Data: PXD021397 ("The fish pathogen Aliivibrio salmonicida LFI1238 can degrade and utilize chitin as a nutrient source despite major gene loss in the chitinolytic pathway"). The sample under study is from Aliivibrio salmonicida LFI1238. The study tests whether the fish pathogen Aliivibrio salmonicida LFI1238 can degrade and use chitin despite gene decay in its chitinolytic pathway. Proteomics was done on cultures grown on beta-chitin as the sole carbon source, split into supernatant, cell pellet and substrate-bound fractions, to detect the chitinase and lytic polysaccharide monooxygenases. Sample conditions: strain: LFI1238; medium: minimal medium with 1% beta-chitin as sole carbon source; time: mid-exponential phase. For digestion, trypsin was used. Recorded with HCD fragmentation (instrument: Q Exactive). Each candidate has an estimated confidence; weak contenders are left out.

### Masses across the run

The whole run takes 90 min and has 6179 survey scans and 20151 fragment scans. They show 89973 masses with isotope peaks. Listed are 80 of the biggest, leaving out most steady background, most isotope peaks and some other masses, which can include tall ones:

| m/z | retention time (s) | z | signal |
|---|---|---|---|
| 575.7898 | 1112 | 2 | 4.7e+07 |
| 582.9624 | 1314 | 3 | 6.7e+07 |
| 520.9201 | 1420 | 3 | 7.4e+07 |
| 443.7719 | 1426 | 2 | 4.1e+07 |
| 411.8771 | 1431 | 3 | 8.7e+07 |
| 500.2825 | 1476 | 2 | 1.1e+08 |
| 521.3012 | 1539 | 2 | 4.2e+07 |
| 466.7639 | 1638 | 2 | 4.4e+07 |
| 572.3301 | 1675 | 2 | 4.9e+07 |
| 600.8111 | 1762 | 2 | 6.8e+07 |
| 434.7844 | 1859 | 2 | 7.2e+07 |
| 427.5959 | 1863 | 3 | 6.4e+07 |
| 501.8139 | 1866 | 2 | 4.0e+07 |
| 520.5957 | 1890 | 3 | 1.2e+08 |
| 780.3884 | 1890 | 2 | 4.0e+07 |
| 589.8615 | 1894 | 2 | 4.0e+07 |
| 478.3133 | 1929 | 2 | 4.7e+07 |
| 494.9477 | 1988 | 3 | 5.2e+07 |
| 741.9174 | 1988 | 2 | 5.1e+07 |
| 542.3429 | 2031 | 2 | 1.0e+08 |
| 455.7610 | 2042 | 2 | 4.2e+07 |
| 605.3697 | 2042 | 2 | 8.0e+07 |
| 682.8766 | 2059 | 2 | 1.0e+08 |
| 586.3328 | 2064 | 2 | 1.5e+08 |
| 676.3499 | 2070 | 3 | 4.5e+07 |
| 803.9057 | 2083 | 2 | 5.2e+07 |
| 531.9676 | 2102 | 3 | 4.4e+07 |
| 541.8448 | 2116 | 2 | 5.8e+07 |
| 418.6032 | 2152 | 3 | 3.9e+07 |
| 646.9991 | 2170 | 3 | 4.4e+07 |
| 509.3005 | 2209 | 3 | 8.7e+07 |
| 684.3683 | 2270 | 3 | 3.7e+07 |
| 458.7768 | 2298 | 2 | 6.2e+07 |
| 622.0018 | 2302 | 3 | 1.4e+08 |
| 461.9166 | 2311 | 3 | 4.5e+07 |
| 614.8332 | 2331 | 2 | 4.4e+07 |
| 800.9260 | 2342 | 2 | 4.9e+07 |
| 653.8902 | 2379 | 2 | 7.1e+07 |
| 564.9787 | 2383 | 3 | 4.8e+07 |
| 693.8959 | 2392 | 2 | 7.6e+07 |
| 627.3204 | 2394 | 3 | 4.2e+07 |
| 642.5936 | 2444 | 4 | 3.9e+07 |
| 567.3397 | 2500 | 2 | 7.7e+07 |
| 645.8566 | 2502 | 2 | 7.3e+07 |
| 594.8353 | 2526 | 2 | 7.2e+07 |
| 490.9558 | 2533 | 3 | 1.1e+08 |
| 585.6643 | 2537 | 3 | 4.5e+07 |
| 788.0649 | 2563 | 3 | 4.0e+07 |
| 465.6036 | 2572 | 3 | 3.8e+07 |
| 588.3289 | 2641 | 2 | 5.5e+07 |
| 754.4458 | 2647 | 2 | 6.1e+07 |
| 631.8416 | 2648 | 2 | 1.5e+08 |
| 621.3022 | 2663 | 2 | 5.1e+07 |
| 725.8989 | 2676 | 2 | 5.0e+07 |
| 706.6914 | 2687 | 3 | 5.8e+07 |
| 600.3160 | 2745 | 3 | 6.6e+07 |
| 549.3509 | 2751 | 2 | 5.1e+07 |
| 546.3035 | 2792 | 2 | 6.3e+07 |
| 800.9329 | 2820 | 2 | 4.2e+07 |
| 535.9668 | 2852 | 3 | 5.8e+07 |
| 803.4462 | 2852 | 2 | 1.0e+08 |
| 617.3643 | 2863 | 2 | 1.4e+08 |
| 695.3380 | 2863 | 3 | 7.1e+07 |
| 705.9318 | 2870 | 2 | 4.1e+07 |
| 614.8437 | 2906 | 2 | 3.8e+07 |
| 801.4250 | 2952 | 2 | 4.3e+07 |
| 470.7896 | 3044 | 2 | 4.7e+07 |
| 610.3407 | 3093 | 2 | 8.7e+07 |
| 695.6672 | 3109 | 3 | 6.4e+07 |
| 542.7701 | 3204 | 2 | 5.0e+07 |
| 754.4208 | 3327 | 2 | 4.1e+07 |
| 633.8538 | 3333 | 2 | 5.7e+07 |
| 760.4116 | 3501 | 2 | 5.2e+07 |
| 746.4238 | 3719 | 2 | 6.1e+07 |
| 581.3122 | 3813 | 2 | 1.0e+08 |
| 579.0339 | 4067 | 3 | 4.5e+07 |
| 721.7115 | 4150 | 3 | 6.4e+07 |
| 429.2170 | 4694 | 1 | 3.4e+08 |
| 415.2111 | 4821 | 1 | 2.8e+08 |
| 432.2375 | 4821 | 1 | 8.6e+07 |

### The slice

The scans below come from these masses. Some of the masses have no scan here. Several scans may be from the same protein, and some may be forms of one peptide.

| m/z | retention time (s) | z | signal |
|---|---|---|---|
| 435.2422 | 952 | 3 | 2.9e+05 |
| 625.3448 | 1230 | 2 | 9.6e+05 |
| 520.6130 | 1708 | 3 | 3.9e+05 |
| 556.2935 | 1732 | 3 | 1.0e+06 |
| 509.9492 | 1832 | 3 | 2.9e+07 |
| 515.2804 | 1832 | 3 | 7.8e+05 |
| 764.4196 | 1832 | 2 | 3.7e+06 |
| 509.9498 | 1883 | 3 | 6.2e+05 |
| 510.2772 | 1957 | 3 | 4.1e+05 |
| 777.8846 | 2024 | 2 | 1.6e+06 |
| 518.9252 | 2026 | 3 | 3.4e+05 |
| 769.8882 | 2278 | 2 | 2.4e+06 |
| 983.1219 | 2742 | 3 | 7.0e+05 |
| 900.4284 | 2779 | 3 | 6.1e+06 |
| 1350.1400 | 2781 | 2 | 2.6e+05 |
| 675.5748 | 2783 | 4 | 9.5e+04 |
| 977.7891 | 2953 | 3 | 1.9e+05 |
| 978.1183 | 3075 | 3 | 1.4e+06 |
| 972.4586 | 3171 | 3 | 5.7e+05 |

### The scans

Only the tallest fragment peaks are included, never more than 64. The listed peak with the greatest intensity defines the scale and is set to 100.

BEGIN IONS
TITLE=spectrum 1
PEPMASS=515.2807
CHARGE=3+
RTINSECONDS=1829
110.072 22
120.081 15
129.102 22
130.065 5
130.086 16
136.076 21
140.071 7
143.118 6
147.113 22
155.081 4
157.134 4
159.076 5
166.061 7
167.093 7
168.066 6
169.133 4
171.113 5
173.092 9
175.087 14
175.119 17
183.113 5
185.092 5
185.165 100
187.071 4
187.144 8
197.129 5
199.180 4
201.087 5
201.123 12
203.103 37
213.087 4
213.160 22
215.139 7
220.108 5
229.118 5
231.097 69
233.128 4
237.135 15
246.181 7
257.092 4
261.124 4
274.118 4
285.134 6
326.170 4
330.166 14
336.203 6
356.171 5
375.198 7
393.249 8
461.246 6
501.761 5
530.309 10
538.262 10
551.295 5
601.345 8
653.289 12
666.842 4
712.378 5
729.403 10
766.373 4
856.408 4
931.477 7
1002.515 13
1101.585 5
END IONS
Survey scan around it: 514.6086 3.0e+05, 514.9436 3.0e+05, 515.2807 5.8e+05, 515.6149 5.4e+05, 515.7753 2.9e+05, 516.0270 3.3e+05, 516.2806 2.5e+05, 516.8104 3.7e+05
Putative peptide: VITEVAW(ox)QAHFVK, 90%
Peak labels: 185.165 is a2; 231.097 is internal TE; 203.103 is internal TE-CO; 147.113 is y1; 129.102 is y1-H2O; 213.160 is b2; 110.072 is Imm-H; 130.086 is y1-NH3; 120.081 is Imm-F; 330.166 is internal TEV; 1002.515 is y8; 201.123 is internal EV-CO; 530.309 is y4; 729.403 is y6; 601.345 is y5; 393.249 is y3; 187.144 is internal IT-CO; 246.181 is y2; 215.139 is internal IT; 931.477 is y7; 143.118 is internal VA-CO; 285.134 is internal HF; 501.761 is y8^2+; 356.171 is internal AHF; 197.129 is y3^2+; 551.295 is y9^2+; 229.118 is internal EV; 171.113 is internal VA; 712.378 is y6-NH3; 1101.585 is y9; 213.087 is internal TE-H2O; 274.118 is internal AW(ox)

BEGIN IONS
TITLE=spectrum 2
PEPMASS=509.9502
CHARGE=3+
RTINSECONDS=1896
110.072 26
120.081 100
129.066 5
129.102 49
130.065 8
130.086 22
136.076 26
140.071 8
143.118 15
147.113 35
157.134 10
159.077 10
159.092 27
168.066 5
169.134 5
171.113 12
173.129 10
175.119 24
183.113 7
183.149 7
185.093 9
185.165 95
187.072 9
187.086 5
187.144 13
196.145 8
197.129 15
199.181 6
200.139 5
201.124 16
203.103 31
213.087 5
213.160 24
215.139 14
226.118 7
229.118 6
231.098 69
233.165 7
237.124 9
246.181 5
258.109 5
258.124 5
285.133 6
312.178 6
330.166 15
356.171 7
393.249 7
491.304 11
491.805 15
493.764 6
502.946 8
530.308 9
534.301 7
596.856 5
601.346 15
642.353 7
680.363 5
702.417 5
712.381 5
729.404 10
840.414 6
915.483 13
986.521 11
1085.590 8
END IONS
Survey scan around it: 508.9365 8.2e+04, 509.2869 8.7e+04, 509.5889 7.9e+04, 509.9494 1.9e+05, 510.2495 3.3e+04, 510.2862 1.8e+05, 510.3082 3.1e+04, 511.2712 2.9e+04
Against scan 1, this peptide measures about 15.99 Da lighter. Shared peaks include that scan's b2, y1, y2, y3, y3^2+, y4, y5 and y6. Moved by the same mass, divided by the ion's charge: scan 1's y7 to 915.483, y8 to 986.521, y8^2+ to 493.764, y9 to 1085.590.
Putative peptide: VITEVAWQAHFVK, 99%
Peak labels: 120.081 is Imm-F; 185.165 is a2; 231.098 is internal TE; 129.102 is y1-H2O; 147.113 is y1; 203.103 is internal TE-CO; 159.092 is Imm-W; 110.072 is Imm-H; 213.160 is b2; 130.086 is y1-NH3; 201.124 is internal EV-CO; 197.129 is y3^2+; 330.166 is internal TEV; 143.118 is internal VA-CO; 601.346 is y5; 215.139 is internal IT; 187.144 is internal IT-CO; 915.483 is y7; 171.113 is internal VA; 986.521 is y8; 729.404 is y6; 530.308 is y4; 1085.590 is y9; 393.249 is y3; 356.171 is internal AHF; 229.118 is internal EV; 285.133 is internal HF; 493.764 is y8^2+; 246.181 is y2; 712.381 is y6-NH3; 258.124 is internal AW; 213.087 is internal TE-H2O

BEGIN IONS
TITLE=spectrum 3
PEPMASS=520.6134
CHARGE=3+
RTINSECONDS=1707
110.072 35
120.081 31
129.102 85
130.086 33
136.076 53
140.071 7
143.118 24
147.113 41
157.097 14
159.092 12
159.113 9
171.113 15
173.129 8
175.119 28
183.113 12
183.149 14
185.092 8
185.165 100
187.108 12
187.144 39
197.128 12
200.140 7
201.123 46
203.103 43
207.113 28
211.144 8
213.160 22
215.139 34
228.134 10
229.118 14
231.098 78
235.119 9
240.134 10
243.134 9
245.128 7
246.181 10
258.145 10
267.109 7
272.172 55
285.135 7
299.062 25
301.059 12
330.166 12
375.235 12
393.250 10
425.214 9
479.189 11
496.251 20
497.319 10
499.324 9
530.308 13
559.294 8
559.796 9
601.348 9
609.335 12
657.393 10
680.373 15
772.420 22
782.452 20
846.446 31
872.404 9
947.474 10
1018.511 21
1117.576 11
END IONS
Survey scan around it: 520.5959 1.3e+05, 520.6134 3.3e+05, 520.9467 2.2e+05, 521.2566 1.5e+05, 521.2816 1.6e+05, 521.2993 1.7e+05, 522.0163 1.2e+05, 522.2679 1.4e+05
Against scan 2, this peptide measures about 31.99 Da heavier. The peaks in common include scan 2's b2, y1, y2, y3, y3^2+, y4 and y5. Moved by the same mass: that scan's y7 to 947.474, y8 to 1018.511, y9 to 1117.576.
Putative peptide: VITEVAW(diox)QAHFVK, 90%
Peak labels: 185.165 is a2; 129.102 is y1-H2O; 147.113 is y1; 110.072 is Imm-H; 130.086 is y1-NH3; 120.081 is Imm-F; 213.160 is b2; 1018.511 is y8; 530.308 is y4; 159.092 is Imm-W; 330.166 is internal TEV; 197.128 is y3^2+; 1117.576 is y9; 393.250 is y3; 246.181 is y2; 947.474 is y7; 559.796 is y9^2+ 13C; 601.348 is y5; 559.294 is y9^2+

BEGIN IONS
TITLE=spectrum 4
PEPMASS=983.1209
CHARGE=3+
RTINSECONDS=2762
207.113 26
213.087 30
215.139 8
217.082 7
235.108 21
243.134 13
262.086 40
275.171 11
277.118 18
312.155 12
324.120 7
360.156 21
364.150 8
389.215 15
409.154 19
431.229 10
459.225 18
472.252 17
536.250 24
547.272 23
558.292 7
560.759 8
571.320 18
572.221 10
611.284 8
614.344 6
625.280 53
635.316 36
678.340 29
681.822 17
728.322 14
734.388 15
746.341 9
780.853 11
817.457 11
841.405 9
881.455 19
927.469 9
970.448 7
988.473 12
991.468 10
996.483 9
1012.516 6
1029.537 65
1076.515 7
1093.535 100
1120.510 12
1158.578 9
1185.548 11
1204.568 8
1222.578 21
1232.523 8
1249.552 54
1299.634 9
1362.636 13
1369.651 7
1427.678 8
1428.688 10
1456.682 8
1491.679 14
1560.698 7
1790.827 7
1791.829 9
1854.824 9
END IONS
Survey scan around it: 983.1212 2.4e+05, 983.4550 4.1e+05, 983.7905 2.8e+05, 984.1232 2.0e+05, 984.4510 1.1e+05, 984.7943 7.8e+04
Putative peptide: NM(ox)FIRPTDEELESFEPDFVVM(ox)NGAK, 99%
Peak labels: 1093.535 is y10; 1029.537 is y10-CH4SO; 1249.552 is b10; 625.280 is b10^2+; 262.086 is b2; 635.316 is y6; 213.087 is internal PD; 678.340 is b5; 207.113 is internal SF-CO; 536.250 is y5; 547.272 is y10^2+; 360.156 is internal PDF; 235.108 is internal SF; 1222.578 is y11; 881.455 is y8; 409.154 is b3; 459.225 is internal PDFV; 571.320 is y6-CH4SO; 277.118 is internal FE; 681.822 is b11^2+; 472.252 is y5-CH4SO; 389.215 is y4; 734.388 is y7; 1491.679 is b12; 243.134 is internal EL; 1362.636 is b11; 1120.510 is b9; 1185.548 is b10-CH4SO; 817.457 is y8-CH4SO; 275.171 is y3; 780.853 is b13-H2O^2+; 991.468 is b8; 1428.688 is b12-CH4SO 13C; 572.221 is internal PTDEE; 1158.578 is y11-CH4SO; 996.483 is y9; 1791.829 is b15-CH4SO 13C; 1854.824 is b15; 927.469 is b8-CH4SO; 746.341 is b12^2+; 364.150 is internal ESF; 215.139 is internal EL-CO; 1232.523 is b10-NH3; 1427.678 is b12-CH4SO; 1204.568 is y11-H2O; 1456.682 is y13; 560.759 is b9^2+; 1790.827 is b15-CH4SO; 558.292 is internal PDFVV; 1369.651 is y12; 1560.698 is b13-H2O; 1076.515 is y10-NH3; 217.082 is internal TD; 614.344 is b5-CH4SO

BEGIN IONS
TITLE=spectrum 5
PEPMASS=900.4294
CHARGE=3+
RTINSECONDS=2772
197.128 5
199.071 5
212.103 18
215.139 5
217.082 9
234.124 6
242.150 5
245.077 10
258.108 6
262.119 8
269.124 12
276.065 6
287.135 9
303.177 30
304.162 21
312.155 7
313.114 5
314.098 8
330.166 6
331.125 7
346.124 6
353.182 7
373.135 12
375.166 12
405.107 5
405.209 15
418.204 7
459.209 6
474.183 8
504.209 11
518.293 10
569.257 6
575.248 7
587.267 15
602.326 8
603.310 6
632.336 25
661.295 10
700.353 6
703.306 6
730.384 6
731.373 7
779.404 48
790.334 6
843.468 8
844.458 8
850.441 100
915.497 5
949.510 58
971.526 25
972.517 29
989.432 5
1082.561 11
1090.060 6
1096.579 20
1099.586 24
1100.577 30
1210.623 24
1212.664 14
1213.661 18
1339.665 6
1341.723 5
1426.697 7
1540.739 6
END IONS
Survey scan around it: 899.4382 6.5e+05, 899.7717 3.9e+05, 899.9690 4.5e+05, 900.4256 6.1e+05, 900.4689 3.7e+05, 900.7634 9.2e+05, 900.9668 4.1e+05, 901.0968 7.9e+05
Putative peptide: ATNPNYEAQGLNSENFVAFNLTER, 99%
Peak labels: 850.441 is y7; 949.510 is y8; 779.404 is y6; 632.336 is y5; 1210.623 is y10; 304.162 is y2; 1096.579 is y9; 212.103 is internal NP; 405.209 is y3; 375.166 is internal PNY; 269.124 is b3-H2O; 504.209 is internal PNYE; 661.295 is b6; 518.293 is y4; 217.082 is internal SE; 287.135 is b3; 262.119 is internal NF; 331.125 is internal NSE; 1426.697 is y12; 575.248 is internal PNYEA; 234.124 is internal NF-CO; 1540.739 is y13; 790.334 is b7; 703.306 is internal PNYEAQ; 1339.665 is y11; 989.432 is b9; 313.114 is internal NSE-H2O; 199.071 is internal SE-H2O
Likely interfering peptide: LTDEQIQGALQALDQR (2+), giving 215.139 is b2; 303.177 is y2; 330.166 is b3; 418.204 is y3; 459.209 is b4; 587.267 is b5; 602.326 is y5; 700.353 is b6; 730.384 is y6; 843.468 is y7; 971.526 is y9; 1099.586 is y10; 1212.664 is y11

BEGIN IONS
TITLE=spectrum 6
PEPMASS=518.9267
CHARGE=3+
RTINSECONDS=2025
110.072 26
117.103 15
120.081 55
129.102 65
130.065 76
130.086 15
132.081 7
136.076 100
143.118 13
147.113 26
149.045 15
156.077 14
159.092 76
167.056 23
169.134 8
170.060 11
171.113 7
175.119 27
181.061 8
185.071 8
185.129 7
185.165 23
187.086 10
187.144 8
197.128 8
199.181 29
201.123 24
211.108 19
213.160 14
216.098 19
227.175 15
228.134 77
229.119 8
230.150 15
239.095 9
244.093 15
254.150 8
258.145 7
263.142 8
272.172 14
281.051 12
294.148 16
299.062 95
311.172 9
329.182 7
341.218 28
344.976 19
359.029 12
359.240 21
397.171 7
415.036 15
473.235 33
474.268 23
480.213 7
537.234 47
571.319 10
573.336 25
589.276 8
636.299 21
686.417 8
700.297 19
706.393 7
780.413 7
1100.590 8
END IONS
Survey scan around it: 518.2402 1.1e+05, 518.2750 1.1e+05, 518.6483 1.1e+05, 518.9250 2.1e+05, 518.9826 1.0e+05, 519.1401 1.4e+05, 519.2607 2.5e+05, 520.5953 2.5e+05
Putative peptide: VQIIGGTWYGGEM(ox)K, 99%
Peak labels: 136.076 is Imm-Y; 228.134 is b2; 159.092 is Imm-W; 129.102 is y1-H2O; 537.234 is y5; 473.235 is y5-CH4SO; 341.218 is b3; 147.113 is y1; 636.299 is y6-CH4SO; 216.098 is internal GGT; 700.297 is y6; 211.108 is b2-NH3; 294.148 is y2; 130.086 is y1-NH3; 230.150 is y2-CH4SO; 244.093 is internal GGE; 480.213 is y4; 329.182 is internal IGGT

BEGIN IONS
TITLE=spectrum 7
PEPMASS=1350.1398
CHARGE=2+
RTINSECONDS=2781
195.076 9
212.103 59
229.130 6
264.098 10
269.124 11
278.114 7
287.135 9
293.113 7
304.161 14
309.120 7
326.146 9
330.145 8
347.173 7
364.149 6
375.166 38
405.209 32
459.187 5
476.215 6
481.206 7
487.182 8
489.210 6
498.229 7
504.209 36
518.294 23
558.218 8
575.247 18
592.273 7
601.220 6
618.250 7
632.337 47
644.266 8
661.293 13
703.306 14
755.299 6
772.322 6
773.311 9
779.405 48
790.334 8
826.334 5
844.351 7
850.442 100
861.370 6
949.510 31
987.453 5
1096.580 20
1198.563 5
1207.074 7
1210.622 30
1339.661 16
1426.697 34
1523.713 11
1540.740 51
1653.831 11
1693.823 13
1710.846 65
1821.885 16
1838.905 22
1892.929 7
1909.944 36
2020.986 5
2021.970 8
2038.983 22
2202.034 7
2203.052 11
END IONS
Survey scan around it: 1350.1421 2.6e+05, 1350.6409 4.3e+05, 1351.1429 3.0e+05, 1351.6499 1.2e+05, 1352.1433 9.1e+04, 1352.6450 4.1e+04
Same neutral mass as scan 5, in a different charge state and at about the same time. Shared peaks include that scan's y6, y7, y8, y9, y10, y11, y12 and y13.
Putative peptide: ATNPNYEAQGLNSENFVAFNLTER, 99%
Peak labels: 850.442 is y7; 1710.846 is y15; 212.103 is internal NP; 1540.740 is y13; 779.405 is y6; 632.337 is y5; 375.166 is internal PNY; 1909.944 is y17; 504.209 is internal PNYE; 1426.697 is y12; 405.209 is y3; 949.510 is y8; 1210.622 is y10; 518.294 is y4; 2038.983 is y18; 1838.905 is y16; 1096.580 is y9; 575.247 is internal PNYEA; 1821.885 is y16-NH3; 1339.661 is y11; 304.161 is y2; 703.306 is internal PNYEAQ; 661.293 is b6; 1693.823 is y15-NH3; 2203.052 is y19 13C; 1523.713 is y13-NH3; 269.124 is b3-H2O; 1653.831 is y14; 287.135 is b3; 326.146 is internal NPN; 773.311 is b7-NH3; 644.266 is b6-NH3; 790.334 is b7; 2021.970 is y18-NH3; 293.113 is internal YE; 498.229 is b5; 278.114 is internal NY; 1892.929 is y17-NH3; 844.351 is b8-NH3; 1207.074 is y21^2+; 2202.034 is y19; 481.206 is b5-NH3; 364.149 is internal YEA; 772.322 is b7-H2O; 861.370 is b8; 489.210 is internal NPNY; 2020.986 is y18-H2O; 1198.563 is y21-NH3^2+

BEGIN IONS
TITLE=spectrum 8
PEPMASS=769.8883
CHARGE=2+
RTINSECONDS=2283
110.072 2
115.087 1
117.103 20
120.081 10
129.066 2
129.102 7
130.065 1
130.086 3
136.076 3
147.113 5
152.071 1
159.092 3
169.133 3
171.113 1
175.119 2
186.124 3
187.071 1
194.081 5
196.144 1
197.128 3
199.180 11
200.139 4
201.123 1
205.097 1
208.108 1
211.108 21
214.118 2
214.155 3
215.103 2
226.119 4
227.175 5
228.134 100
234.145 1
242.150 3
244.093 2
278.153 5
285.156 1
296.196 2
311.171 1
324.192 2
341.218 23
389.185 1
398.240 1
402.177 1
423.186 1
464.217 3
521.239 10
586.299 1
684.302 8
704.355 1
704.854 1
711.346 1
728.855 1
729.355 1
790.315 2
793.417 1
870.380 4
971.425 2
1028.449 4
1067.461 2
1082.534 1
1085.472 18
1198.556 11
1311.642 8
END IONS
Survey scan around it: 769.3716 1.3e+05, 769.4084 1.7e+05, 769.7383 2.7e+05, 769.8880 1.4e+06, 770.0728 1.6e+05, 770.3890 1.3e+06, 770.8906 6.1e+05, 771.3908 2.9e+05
Against scan 6, the neutral mass is about 16.00 Da lighter. Recurring here: that scan's b2, b3 and y1. Moved by the same mass: that scan's y2 to 278.153, y4 to 464.217, y5 to 521.239, y6 to 684.302.
Putative peptide: VQIIGGTWYGGEMK, 99%
Peak labels: 228.134 is b2; 341.218 is b3; 211.108 is b2-NH3; 1085.472 is y10; 1198.556 is y11; 199.180 is internal II-CO; 521.239 is y5; 684.302 is y6; 1311.642 is y12; 129.102 is y1-H2O; 227.175 is internal II; 147.113 is y1; 278.153 is y2; 1028.449 is y9; 200.139 is a2; 870.380 is y7; 214.155 is internal QI-CO; 159.092 is Imm-W; 464.217 is y4; 136.076 is Imm-Y; 130.086 is y1-NH3; 242.150 is internal QI; 244.093 is internal GGE; 971.425 is y8; 1067.461 is y10-H2O; 324.192 is b3-NH3; 389.185 is y3-H2O; 171.113 is internal IG; 402.177 is internal GGTW; 187.071 is internal GE; 711.346 is y13-H2O^2+

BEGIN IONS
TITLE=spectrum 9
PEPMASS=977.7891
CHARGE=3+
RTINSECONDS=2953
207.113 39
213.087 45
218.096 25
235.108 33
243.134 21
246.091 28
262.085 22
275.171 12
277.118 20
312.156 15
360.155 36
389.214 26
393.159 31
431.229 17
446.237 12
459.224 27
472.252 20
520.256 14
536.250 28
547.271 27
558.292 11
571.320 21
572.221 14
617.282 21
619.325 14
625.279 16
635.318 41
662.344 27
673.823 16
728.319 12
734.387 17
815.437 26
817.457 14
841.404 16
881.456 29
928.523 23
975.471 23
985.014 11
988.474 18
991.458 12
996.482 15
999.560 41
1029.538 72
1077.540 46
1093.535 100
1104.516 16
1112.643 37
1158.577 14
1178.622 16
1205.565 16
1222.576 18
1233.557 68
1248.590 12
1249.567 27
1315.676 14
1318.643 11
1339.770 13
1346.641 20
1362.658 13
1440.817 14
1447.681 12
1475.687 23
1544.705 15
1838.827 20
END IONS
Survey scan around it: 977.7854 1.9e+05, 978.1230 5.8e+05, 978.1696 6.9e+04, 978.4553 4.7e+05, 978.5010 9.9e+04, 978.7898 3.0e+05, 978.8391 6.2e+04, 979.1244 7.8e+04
Against scan 4, the neutral mass is about 16.00 Da lighter. Recurring here: scan 4's y5, y6, y7, y8, y9, y10, y10^2+ and y11. Shifted by that mass: scan 4's b2 to 246.091, b3 to 393.159, b5 to 662.344, b8 to 975.471, b9 to 1104.516.
Putative peptide: NMFIRPTDEELESFEPDFVVM(ox)NGAK, 99%
Peak labels: 1093.535 is y10; 1029.538 is y10-CH4SO; 1233.557 is b10; 213.087 is internal PD; 635.318 is y6; 207.113 is internal SF-CO; 360.155 is internal PDF; 235.108 is internal SF; 393.159 is b3; 881.456 is y8; 246.091 is b2; 536.250 is y5; 662.344 is b5; 547.271 is y10^2+; 459.224 is internal PDFV; 389.214 is y4; 218.096 is a2; 975.471 is b8; 1475.687 is b12; 262.085 is internal M(ox)N; 571.320 is y6-CH4SO; 617.282 is b10^2+; 243.134 is internal EL; 277.118 is internal FE; 1346.641 is b11; 472.252 is y5-CH4SO; 1838.827 is b15; 1222.576 is y11; 734.387 is y7; 673.823 is b11^2+; 1104.516 is b9; 1205.565 is a10; 1544.705 is b13-H2O; 996.482 is y9; 817.457 is y8-CH4SO; 1158.577 is y11-CH4SO; 572.221 is internal PTDEE; 275.171 is y3; 1447.681 is a12; 558.292 is internal PDFVV; 1318.643 is a11

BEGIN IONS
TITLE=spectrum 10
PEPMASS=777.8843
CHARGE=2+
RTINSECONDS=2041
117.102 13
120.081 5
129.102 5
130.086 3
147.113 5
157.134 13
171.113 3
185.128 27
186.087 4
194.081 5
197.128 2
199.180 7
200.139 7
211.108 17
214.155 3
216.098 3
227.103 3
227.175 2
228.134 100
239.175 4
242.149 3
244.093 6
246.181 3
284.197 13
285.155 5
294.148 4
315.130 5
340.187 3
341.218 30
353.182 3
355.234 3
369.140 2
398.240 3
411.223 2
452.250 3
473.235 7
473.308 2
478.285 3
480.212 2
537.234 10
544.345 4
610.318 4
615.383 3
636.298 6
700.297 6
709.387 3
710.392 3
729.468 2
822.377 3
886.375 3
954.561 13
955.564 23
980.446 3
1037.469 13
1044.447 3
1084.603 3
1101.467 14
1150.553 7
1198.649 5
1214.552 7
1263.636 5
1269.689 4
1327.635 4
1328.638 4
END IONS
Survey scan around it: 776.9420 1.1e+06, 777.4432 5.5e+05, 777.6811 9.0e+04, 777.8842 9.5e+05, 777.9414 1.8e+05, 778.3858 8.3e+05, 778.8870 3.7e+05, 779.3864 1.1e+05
The same neutral mass as scan 6, in a different charge state and at about the same time. Shared peaks include scan 6's b2, b3, y1, y2, y4, y5 and y6.
Putative peptide: VQIIGGTWYGGEM(ox)K, 99%
Peak labels: 228.134 is b2; 341.218 is b3; 211.108 is b2-NH3; 1101.467 is y10; 284.197 is internal IIG; 1037.469 is y10-CH4SO; 537.234 is y5; 1150.553 is y11-CH4SO; 199.180 is internal II-CO; 200.139 is a2; 1214.552 is y11; 473.235 is y5-CH4SO; 700.297 is y6; 244.093 is internal GGE; 636.298 is y6-CH4SO; 147.113 is y1; 129.102 is y1-H2O; 1263.636 is y12-CH4SO; 294.148 is y2; 1328.638 is y12 13C; 1327.635 is y12; 171.113 is internal IG; 242.149 is internal QI; 355.234 is internal QII; 214.155 is internal QI-CO; 1044.447 is y9; 980.446 is y9-CH4SO; 822.377 is y7-CH4SO; 130.086 is y1-NH3; 216.098 is internal GGT; 886.375 is y7; 480.212 is y4; 227.175 is internal II

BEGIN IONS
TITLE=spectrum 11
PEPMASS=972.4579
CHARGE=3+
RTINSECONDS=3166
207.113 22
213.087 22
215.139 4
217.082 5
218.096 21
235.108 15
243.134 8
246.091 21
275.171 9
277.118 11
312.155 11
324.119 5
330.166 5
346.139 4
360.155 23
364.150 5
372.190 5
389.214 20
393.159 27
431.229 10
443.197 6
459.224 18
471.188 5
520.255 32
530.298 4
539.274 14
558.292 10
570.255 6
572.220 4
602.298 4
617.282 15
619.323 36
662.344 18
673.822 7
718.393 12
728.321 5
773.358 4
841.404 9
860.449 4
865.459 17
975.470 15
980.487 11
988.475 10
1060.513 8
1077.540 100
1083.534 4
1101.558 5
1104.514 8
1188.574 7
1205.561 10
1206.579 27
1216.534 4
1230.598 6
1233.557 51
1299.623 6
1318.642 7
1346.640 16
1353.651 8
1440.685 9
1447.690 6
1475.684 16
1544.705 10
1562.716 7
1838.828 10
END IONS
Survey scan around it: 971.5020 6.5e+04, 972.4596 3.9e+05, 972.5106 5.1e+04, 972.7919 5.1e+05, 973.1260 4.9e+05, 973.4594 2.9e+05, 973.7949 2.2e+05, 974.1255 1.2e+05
Against scan 9, this peptide measures about 15.99 Da lighter. The peaks in common include that scan's b10, b10^2+, b11, b11^2+, b12, b15, y3 and y4. Shifted by that mass: that scan's y5 to 520.255, y6 to 619.323, y7 to 718.393, y8 to 865.459, y9 to 980.487.
Putative peptide: NMFIRPTDEELESFEPDFVVMNGAK, 99%
Peak labels: 1077.540 is y10; 1233.557 is b10; 619.323 is y6; 520.255 is y5; 393.159 is b3; 1206.579 is y11; 360.155 is internal PDF; 213.087 is internal PD; 207.113 is internal SF-CO; 246.091 is b2; 218.096 is a2; 389.214 is y4; 459.224 is internal PDFV; 662.344 is b5; 865.459 is y8; 1475.684 is b12; 1346.640 is b11; 235.108 is internal SF; 617.282 is b10^2+; 975.470 is b8; 539.274 is y10^2+; 718.393 is y7; 277.118 is internal FE; 312.155 is internal LES-H2O; 980.487 is y9; 558.292 is internal PDFVV; 1205.561 is y21^2+; 1544.705 is b13-H2O; 1838.828 is b15; 275.171 is y3; 1440.685 is y13; 1104.514 is b9; 1353.651 is y12; 243.134 is internal EL; 1060.513 is y10-NH3; 1318.642 is a11; 1188.574 is y11-H2O; 673.822 is b11^2+; 1562.716 is b13; 1447.690 is a12; 364.150 is internal ESF; 372.190 is y4-NH3; 217.082 is internal TD; 330.166 is internal LES; 572.220 is internal PTDEE; 1216.534 is b10-NH3; 215.139 is internal EL-CO; 860.449 is b7; 346.139 is internal ESF-H2O; 602.298 is y6-NH3

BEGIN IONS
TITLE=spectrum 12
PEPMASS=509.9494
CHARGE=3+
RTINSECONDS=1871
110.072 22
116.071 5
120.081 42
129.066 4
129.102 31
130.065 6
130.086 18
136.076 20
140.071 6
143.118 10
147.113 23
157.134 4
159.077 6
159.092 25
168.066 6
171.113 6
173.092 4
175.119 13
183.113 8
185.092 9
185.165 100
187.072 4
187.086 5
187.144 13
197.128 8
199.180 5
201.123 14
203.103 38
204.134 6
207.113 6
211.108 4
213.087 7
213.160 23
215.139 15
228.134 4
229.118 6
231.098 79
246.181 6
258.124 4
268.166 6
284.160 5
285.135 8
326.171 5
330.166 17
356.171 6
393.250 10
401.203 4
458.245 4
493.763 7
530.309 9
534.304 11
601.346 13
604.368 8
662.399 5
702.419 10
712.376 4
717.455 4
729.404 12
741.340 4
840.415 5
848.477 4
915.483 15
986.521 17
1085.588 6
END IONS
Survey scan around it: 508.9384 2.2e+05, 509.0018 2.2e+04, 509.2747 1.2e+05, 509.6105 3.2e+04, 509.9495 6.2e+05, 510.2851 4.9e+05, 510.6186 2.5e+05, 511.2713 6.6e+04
Same precursor as scan 2 and at about the same time. Recurring here: that scan's y3^2+, y4, y5, y6, y7, y8, y8^2+ and y9.
Putative peptide: VITEVAWQAHFVK, 99%
Peak labels: 185.165 is a2; 231.098 is internal TE; 120.081 is Imm-F; 203.103 is internal TE-CO; 129.102 is y1-H2O; 159.092 is Imm-W; 147.113 is y1; 213.160 is b2; 110.072 is Imm-H; 130.086 is y1-NH3; 330.166 is internal TEV; 986.521 is y8; 215.139 is internal IT; 915.483 is y7; 201.123 is internal EV-CO; 601.346 is y5; 187.144 is internal IT-CO; 729.404 is y6; 393.250 is y3; 143.118 is internal VA-CO; 530.309 is y4; 197.128 is y3^2+; 285.135 is internal HF; 213.087 is internal TE-H2O; 493.763 is y8^2+; 246.181 is y2; 1085.588 is y9; 171.113 is internal VA; 229.118 is internal EV; 356.171 is internal AHF; 458.245 is y7^2+; 258.124 is internal AW; 401.203 is internal TEVA; 712.376 is y6-NH3; 211.108 is internal EV-H2O

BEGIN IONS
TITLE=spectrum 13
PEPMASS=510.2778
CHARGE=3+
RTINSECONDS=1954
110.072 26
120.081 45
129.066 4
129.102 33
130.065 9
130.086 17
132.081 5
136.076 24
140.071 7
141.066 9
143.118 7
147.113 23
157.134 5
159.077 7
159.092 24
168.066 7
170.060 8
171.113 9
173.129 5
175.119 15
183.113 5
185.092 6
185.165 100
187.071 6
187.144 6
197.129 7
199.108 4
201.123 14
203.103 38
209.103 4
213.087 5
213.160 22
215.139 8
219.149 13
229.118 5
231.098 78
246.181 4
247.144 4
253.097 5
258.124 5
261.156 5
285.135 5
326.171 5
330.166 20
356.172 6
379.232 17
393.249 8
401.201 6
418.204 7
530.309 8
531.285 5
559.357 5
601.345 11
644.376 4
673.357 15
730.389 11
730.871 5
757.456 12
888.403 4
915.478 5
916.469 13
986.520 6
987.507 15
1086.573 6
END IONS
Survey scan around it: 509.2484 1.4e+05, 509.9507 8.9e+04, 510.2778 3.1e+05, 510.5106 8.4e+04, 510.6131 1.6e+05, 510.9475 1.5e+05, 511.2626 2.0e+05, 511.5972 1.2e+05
Compared with scan 2, the neutral mass is about 0.98 Da heavier. Recurring here: scan 2's b2, y1, y2, y3, y3^2+, y4 and y5. Shifted by that mass: scan 2's y6 to 730.389, y7 to 916.469, y8 to 987.507, y9 to 1086.573.
Putative peptide: VITEVAWQ(deam)AHFVK, 99%
Peak labels: 185.165 is a2; 231.098 is internal TE; 120.081 is Imm-F; 203.103 is internal TE-CO; 129.102 is y1-H2O; 110.072 is Imm-H; 159.092 is Imm-W; 147.113 is y1; 213.160 is b2; 330.166 is internal TEV; 130.086 is y1-NH3; 987.507 is y8; 201.123 is internal EV-CO; 219.149 is internal FV-CO; 916.469 is y7; 730.389 is y6; 601.345 is y5; 171.113 is internal VA; 530.309 is y4; 393.249 is y3; 215.139 is internal IT; 197.129 is y3^2+; 143.118 is internal VA-CO; 187.144 is internal IT-CO; 1086.573 is y9; 356.172 is internal AHF; 401.201 is internal TEVA; 285.135 is internal HF; 213.087 is internal TE-H2O; 258.124 is internal AW; 229.118 is internal EV; 209.103 is internal AH; 246.181 is y2; 247.144 is internal FV

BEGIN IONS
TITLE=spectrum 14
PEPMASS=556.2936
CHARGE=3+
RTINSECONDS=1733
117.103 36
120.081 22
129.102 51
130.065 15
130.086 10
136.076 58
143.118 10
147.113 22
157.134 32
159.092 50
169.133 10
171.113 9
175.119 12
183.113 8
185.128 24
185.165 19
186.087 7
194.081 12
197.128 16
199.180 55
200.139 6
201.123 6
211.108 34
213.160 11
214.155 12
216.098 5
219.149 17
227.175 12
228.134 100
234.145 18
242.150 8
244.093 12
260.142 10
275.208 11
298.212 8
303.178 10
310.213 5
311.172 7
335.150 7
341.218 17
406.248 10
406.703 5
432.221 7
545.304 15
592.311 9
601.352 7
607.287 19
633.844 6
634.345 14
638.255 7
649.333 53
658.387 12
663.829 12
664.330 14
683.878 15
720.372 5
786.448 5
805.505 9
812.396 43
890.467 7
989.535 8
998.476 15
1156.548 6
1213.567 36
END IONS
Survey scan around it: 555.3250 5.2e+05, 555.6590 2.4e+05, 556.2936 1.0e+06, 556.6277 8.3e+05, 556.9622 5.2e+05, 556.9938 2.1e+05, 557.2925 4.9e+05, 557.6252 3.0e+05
Compared with scan 8, this peptide measures about 128.10 Da heavier. Shared peaks include that scan's b2, b3 and y1. Shifted by that mass: that scan's y2 to 406.248 (y3 here), y4 to 592.311 (y5 here), y5 to 649.333 (y6 here), y6 to 812.396 (y7 here), y7 to 998.476 (y8 here).
Putative peptide: VQIIGGTWYGGEMKK, 99%
Peak labels: 228.134 is b2; 136.076 is Imm-Y; 199.180 is internal II-CO; 649.333 is y6; 129.102 is y1-H2O; 159.092 is Imm-W; 812.396 is y7; 1213.567 is y11; 211.108 is b2-NH3; 147.113 is y1; 607.287 is y11^2+; 341.218 is b3; 998.476 is y8; 664.330 is y12^2+ 13C; 227.175 is internal II; 244.093 is internal GGE; 214.155 is internal QI-CO; 663.829 is y12^2+; 275.208 is y2; 406.248 is y3; 143.118 is internal IG-CO; 130.086 is y1-NH3; 260.142 is internal MK; 171.113 is internal IG; 592.311 is y5; 242.150 is internal QI; 200.139 is a2; 1156.548 is y10; 720.372 is y13^2+; 406.703 is y7^2+; 216.098 is internal GGT

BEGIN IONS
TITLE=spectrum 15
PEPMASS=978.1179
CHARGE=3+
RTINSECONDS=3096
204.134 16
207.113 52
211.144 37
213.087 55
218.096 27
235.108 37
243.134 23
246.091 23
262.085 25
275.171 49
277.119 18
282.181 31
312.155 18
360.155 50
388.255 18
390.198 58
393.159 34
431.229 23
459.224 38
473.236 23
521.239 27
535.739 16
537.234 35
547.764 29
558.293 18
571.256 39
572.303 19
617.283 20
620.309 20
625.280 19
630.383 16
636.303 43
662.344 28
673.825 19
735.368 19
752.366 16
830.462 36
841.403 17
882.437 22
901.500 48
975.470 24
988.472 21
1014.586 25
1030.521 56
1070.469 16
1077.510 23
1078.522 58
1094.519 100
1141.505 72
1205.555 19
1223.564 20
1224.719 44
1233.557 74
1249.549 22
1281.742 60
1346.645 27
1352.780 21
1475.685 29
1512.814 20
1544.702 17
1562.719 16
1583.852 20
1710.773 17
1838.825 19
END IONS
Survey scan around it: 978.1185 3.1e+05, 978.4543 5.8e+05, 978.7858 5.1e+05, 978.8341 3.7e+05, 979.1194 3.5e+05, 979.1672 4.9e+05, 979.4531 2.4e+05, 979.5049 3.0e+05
Against scan 9, the neutral mass is about 0.99 Da heavier. Shared peaks include scan 9's b8, b10, b10^2+, b11, b11^2+, b12, b15 and y3. Moved by the same mass: that scan's y4 to 390.198, y5 to 537.234, y6 to 636.303, y7 to 735.368, y8 to 882.437.
Putative peptide: NMFIRPTDEELESFEPDFVVM(ox)N(deam)GAK, 99%
Peak labels: 1094.519 is y10; 1233.557 is b10; 390.198 is y4; 1030.521 is y10-CH4SO; 360.155 is internal PDF; 275.171 is y3; 636.303 is y6; 459.224 is internal PDFV; 537.234 is y5; 393.159 is b3; 547.764 is y10^2+; 1475.685 is b12; 662.344 is b5; 1346.645 is b11; 218.096 is a2; 975.470 is b8; 473.236 is y5-CH4SO; 246.091 is b2; 882.437 is y8; 617.283 is b10^2+; 1223.564 is y11; 572.303 is y6-CH4SO; 735.368 is y7; 1205.555 is y11-H2O; 1838.825 is b15; 673.825 is b11^2+; 558.293 is internal PDFVV; 1544.702 is b13-H2O; 1562.719 is b13

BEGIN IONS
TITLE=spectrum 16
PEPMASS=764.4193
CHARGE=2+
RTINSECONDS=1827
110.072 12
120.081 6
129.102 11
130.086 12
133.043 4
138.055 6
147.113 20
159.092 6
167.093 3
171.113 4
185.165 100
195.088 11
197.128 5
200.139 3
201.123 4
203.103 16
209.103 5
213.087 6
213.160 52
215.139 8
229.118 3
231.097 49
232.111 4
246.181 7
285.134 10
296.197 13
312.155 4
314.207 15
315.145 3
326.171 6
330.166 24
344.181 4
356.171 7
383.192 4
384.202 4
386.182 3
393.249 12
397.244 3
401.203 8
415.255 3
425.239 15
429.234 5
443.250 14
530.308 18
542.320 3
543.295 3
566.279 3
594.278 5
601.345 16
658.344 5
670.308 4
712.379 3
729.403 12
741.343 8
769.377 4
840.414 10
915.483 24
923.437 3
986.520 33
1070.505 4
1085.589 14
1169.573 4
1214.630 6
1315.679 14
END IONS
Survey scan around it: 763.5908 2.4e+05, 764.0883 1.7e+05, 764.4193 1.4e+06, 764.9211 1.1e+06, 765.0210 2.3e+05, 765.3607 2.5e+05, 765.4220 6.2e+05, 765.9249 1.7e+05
The same neutral mass as scan 12, at another charge. The peaks in common include scan 12's y2, y3, y4, y5, y6, y7, y8 and y9.
Putative peptide: VITEVAWQAHFVK, 99%
Peak labels: 185.165 is a2; 213.160 is b2; 231.097 is internal TE; 986.520 is y8; 330.166 is internal TEV; 915.483 is y7; 147.113 is y1; 530.308 is y4; 601.345 is y5; 203.103 is internal TE-CO; 425.239 is b4-H2O; 314.207 is b3; 1315.679 is y11; 1085.589 is y9; 443.250 is b4; 296.197 is b3-H2O; 110.072 is Imm-H; 729.403 is y6; 393.249 is y3; 130.086 is y1-NH3; 129.102 is y1-H2O; 285.134 is internal HF; 401.203 is internal TEVA; 215.139 is internal IT; 356.171 is internal AHF; 246.181 is y2; 213.087 is internal TE-H2O; 159.092 is Imm-W; 120.081 is Imm-F; 1214.630 is y10; 326.171 is internal ITE-H2O; 658.344 is y11^2+; 197.128 is internal IT-H2O; 209.103 is internal AH; 344.181 is internal ITE; 312.155 is internal TEV-H2O; 171.113 is internal VA; 384.202 is internal HFV; 201.123 is internal EV-CO; 415.255 is a4; 386.182 is internal AWQ; 229.118 is internal EV; 712.379 is y6-NH3; 315.145 is internal WQ; 543.295 is y9^2+; 542.320 is b5

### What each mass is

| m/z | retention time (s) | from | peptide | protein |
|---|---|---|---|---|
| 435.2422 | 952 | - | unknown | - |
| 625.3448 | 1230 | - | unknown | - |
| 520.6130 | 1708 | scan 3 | VITEVAW(diox)QAHFVK | pckA |
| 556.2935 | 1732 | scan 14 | VQIIGGTWYGGEMKK | pckA |
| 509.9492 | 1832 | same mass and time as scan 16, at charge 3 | VITEVAWQAHFVK | pckA |
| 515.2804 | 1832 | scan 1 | VITEVAW(ox)QAHFVK | pckA |
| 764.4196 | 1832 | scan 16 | VITEVAWQAHFVK | pckA |
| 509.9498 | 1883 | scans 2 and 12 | VITEVAWQAHFVK | pckA |
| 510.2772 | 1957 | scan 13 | VITEVAWQ(deam)AHFVK | pckA |
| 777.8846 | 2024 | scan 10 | VQIIGGTWYGGEM(ox)K | pckA |
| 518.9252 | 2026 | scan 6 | VQIIGGTWYGGEM(ox)K | pckA |
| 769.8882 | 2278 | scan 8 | VQIIGGTWYGGEMK | pckA |
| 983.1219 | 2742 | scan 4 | NM(ox)FIRPTDEELESFEPDFVVM(ox)NGAK | pckA |
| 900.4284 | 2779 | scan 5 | ATNPNYEAQGLNSENFVAFNLTER | pckA |
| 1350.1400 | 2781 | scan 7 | ATNPNYEAQGLNSENFVAFNLTER | pckA |
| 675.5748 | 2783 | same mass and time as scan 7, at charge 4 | ATNPNYEAQGLNSENFVAFNLTER | pckA |
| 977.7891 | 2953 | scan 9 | NMFIRPTDEELESFEPDFVVM(ox)NGAK | pckA |
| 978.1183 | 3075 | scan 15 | NMFIRPTDEELESFEPDFVVM(ox)N(deam)GAK | pckA |
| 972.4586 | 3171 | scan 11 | NMFIRPTDEELESFEPDFVVMNGAK | pckA |

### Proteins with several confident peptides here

- Scans 1, 2, 3, 4, 5, 6, 7, 8, 9, 10, 11, 12, 13, 14, 15 and 16: 5 peptides of Phosphoenolpyruvate carboxykinase (ATP) (pckA, B6EGP7). These scans cover residues 137-213 of its 541 residues.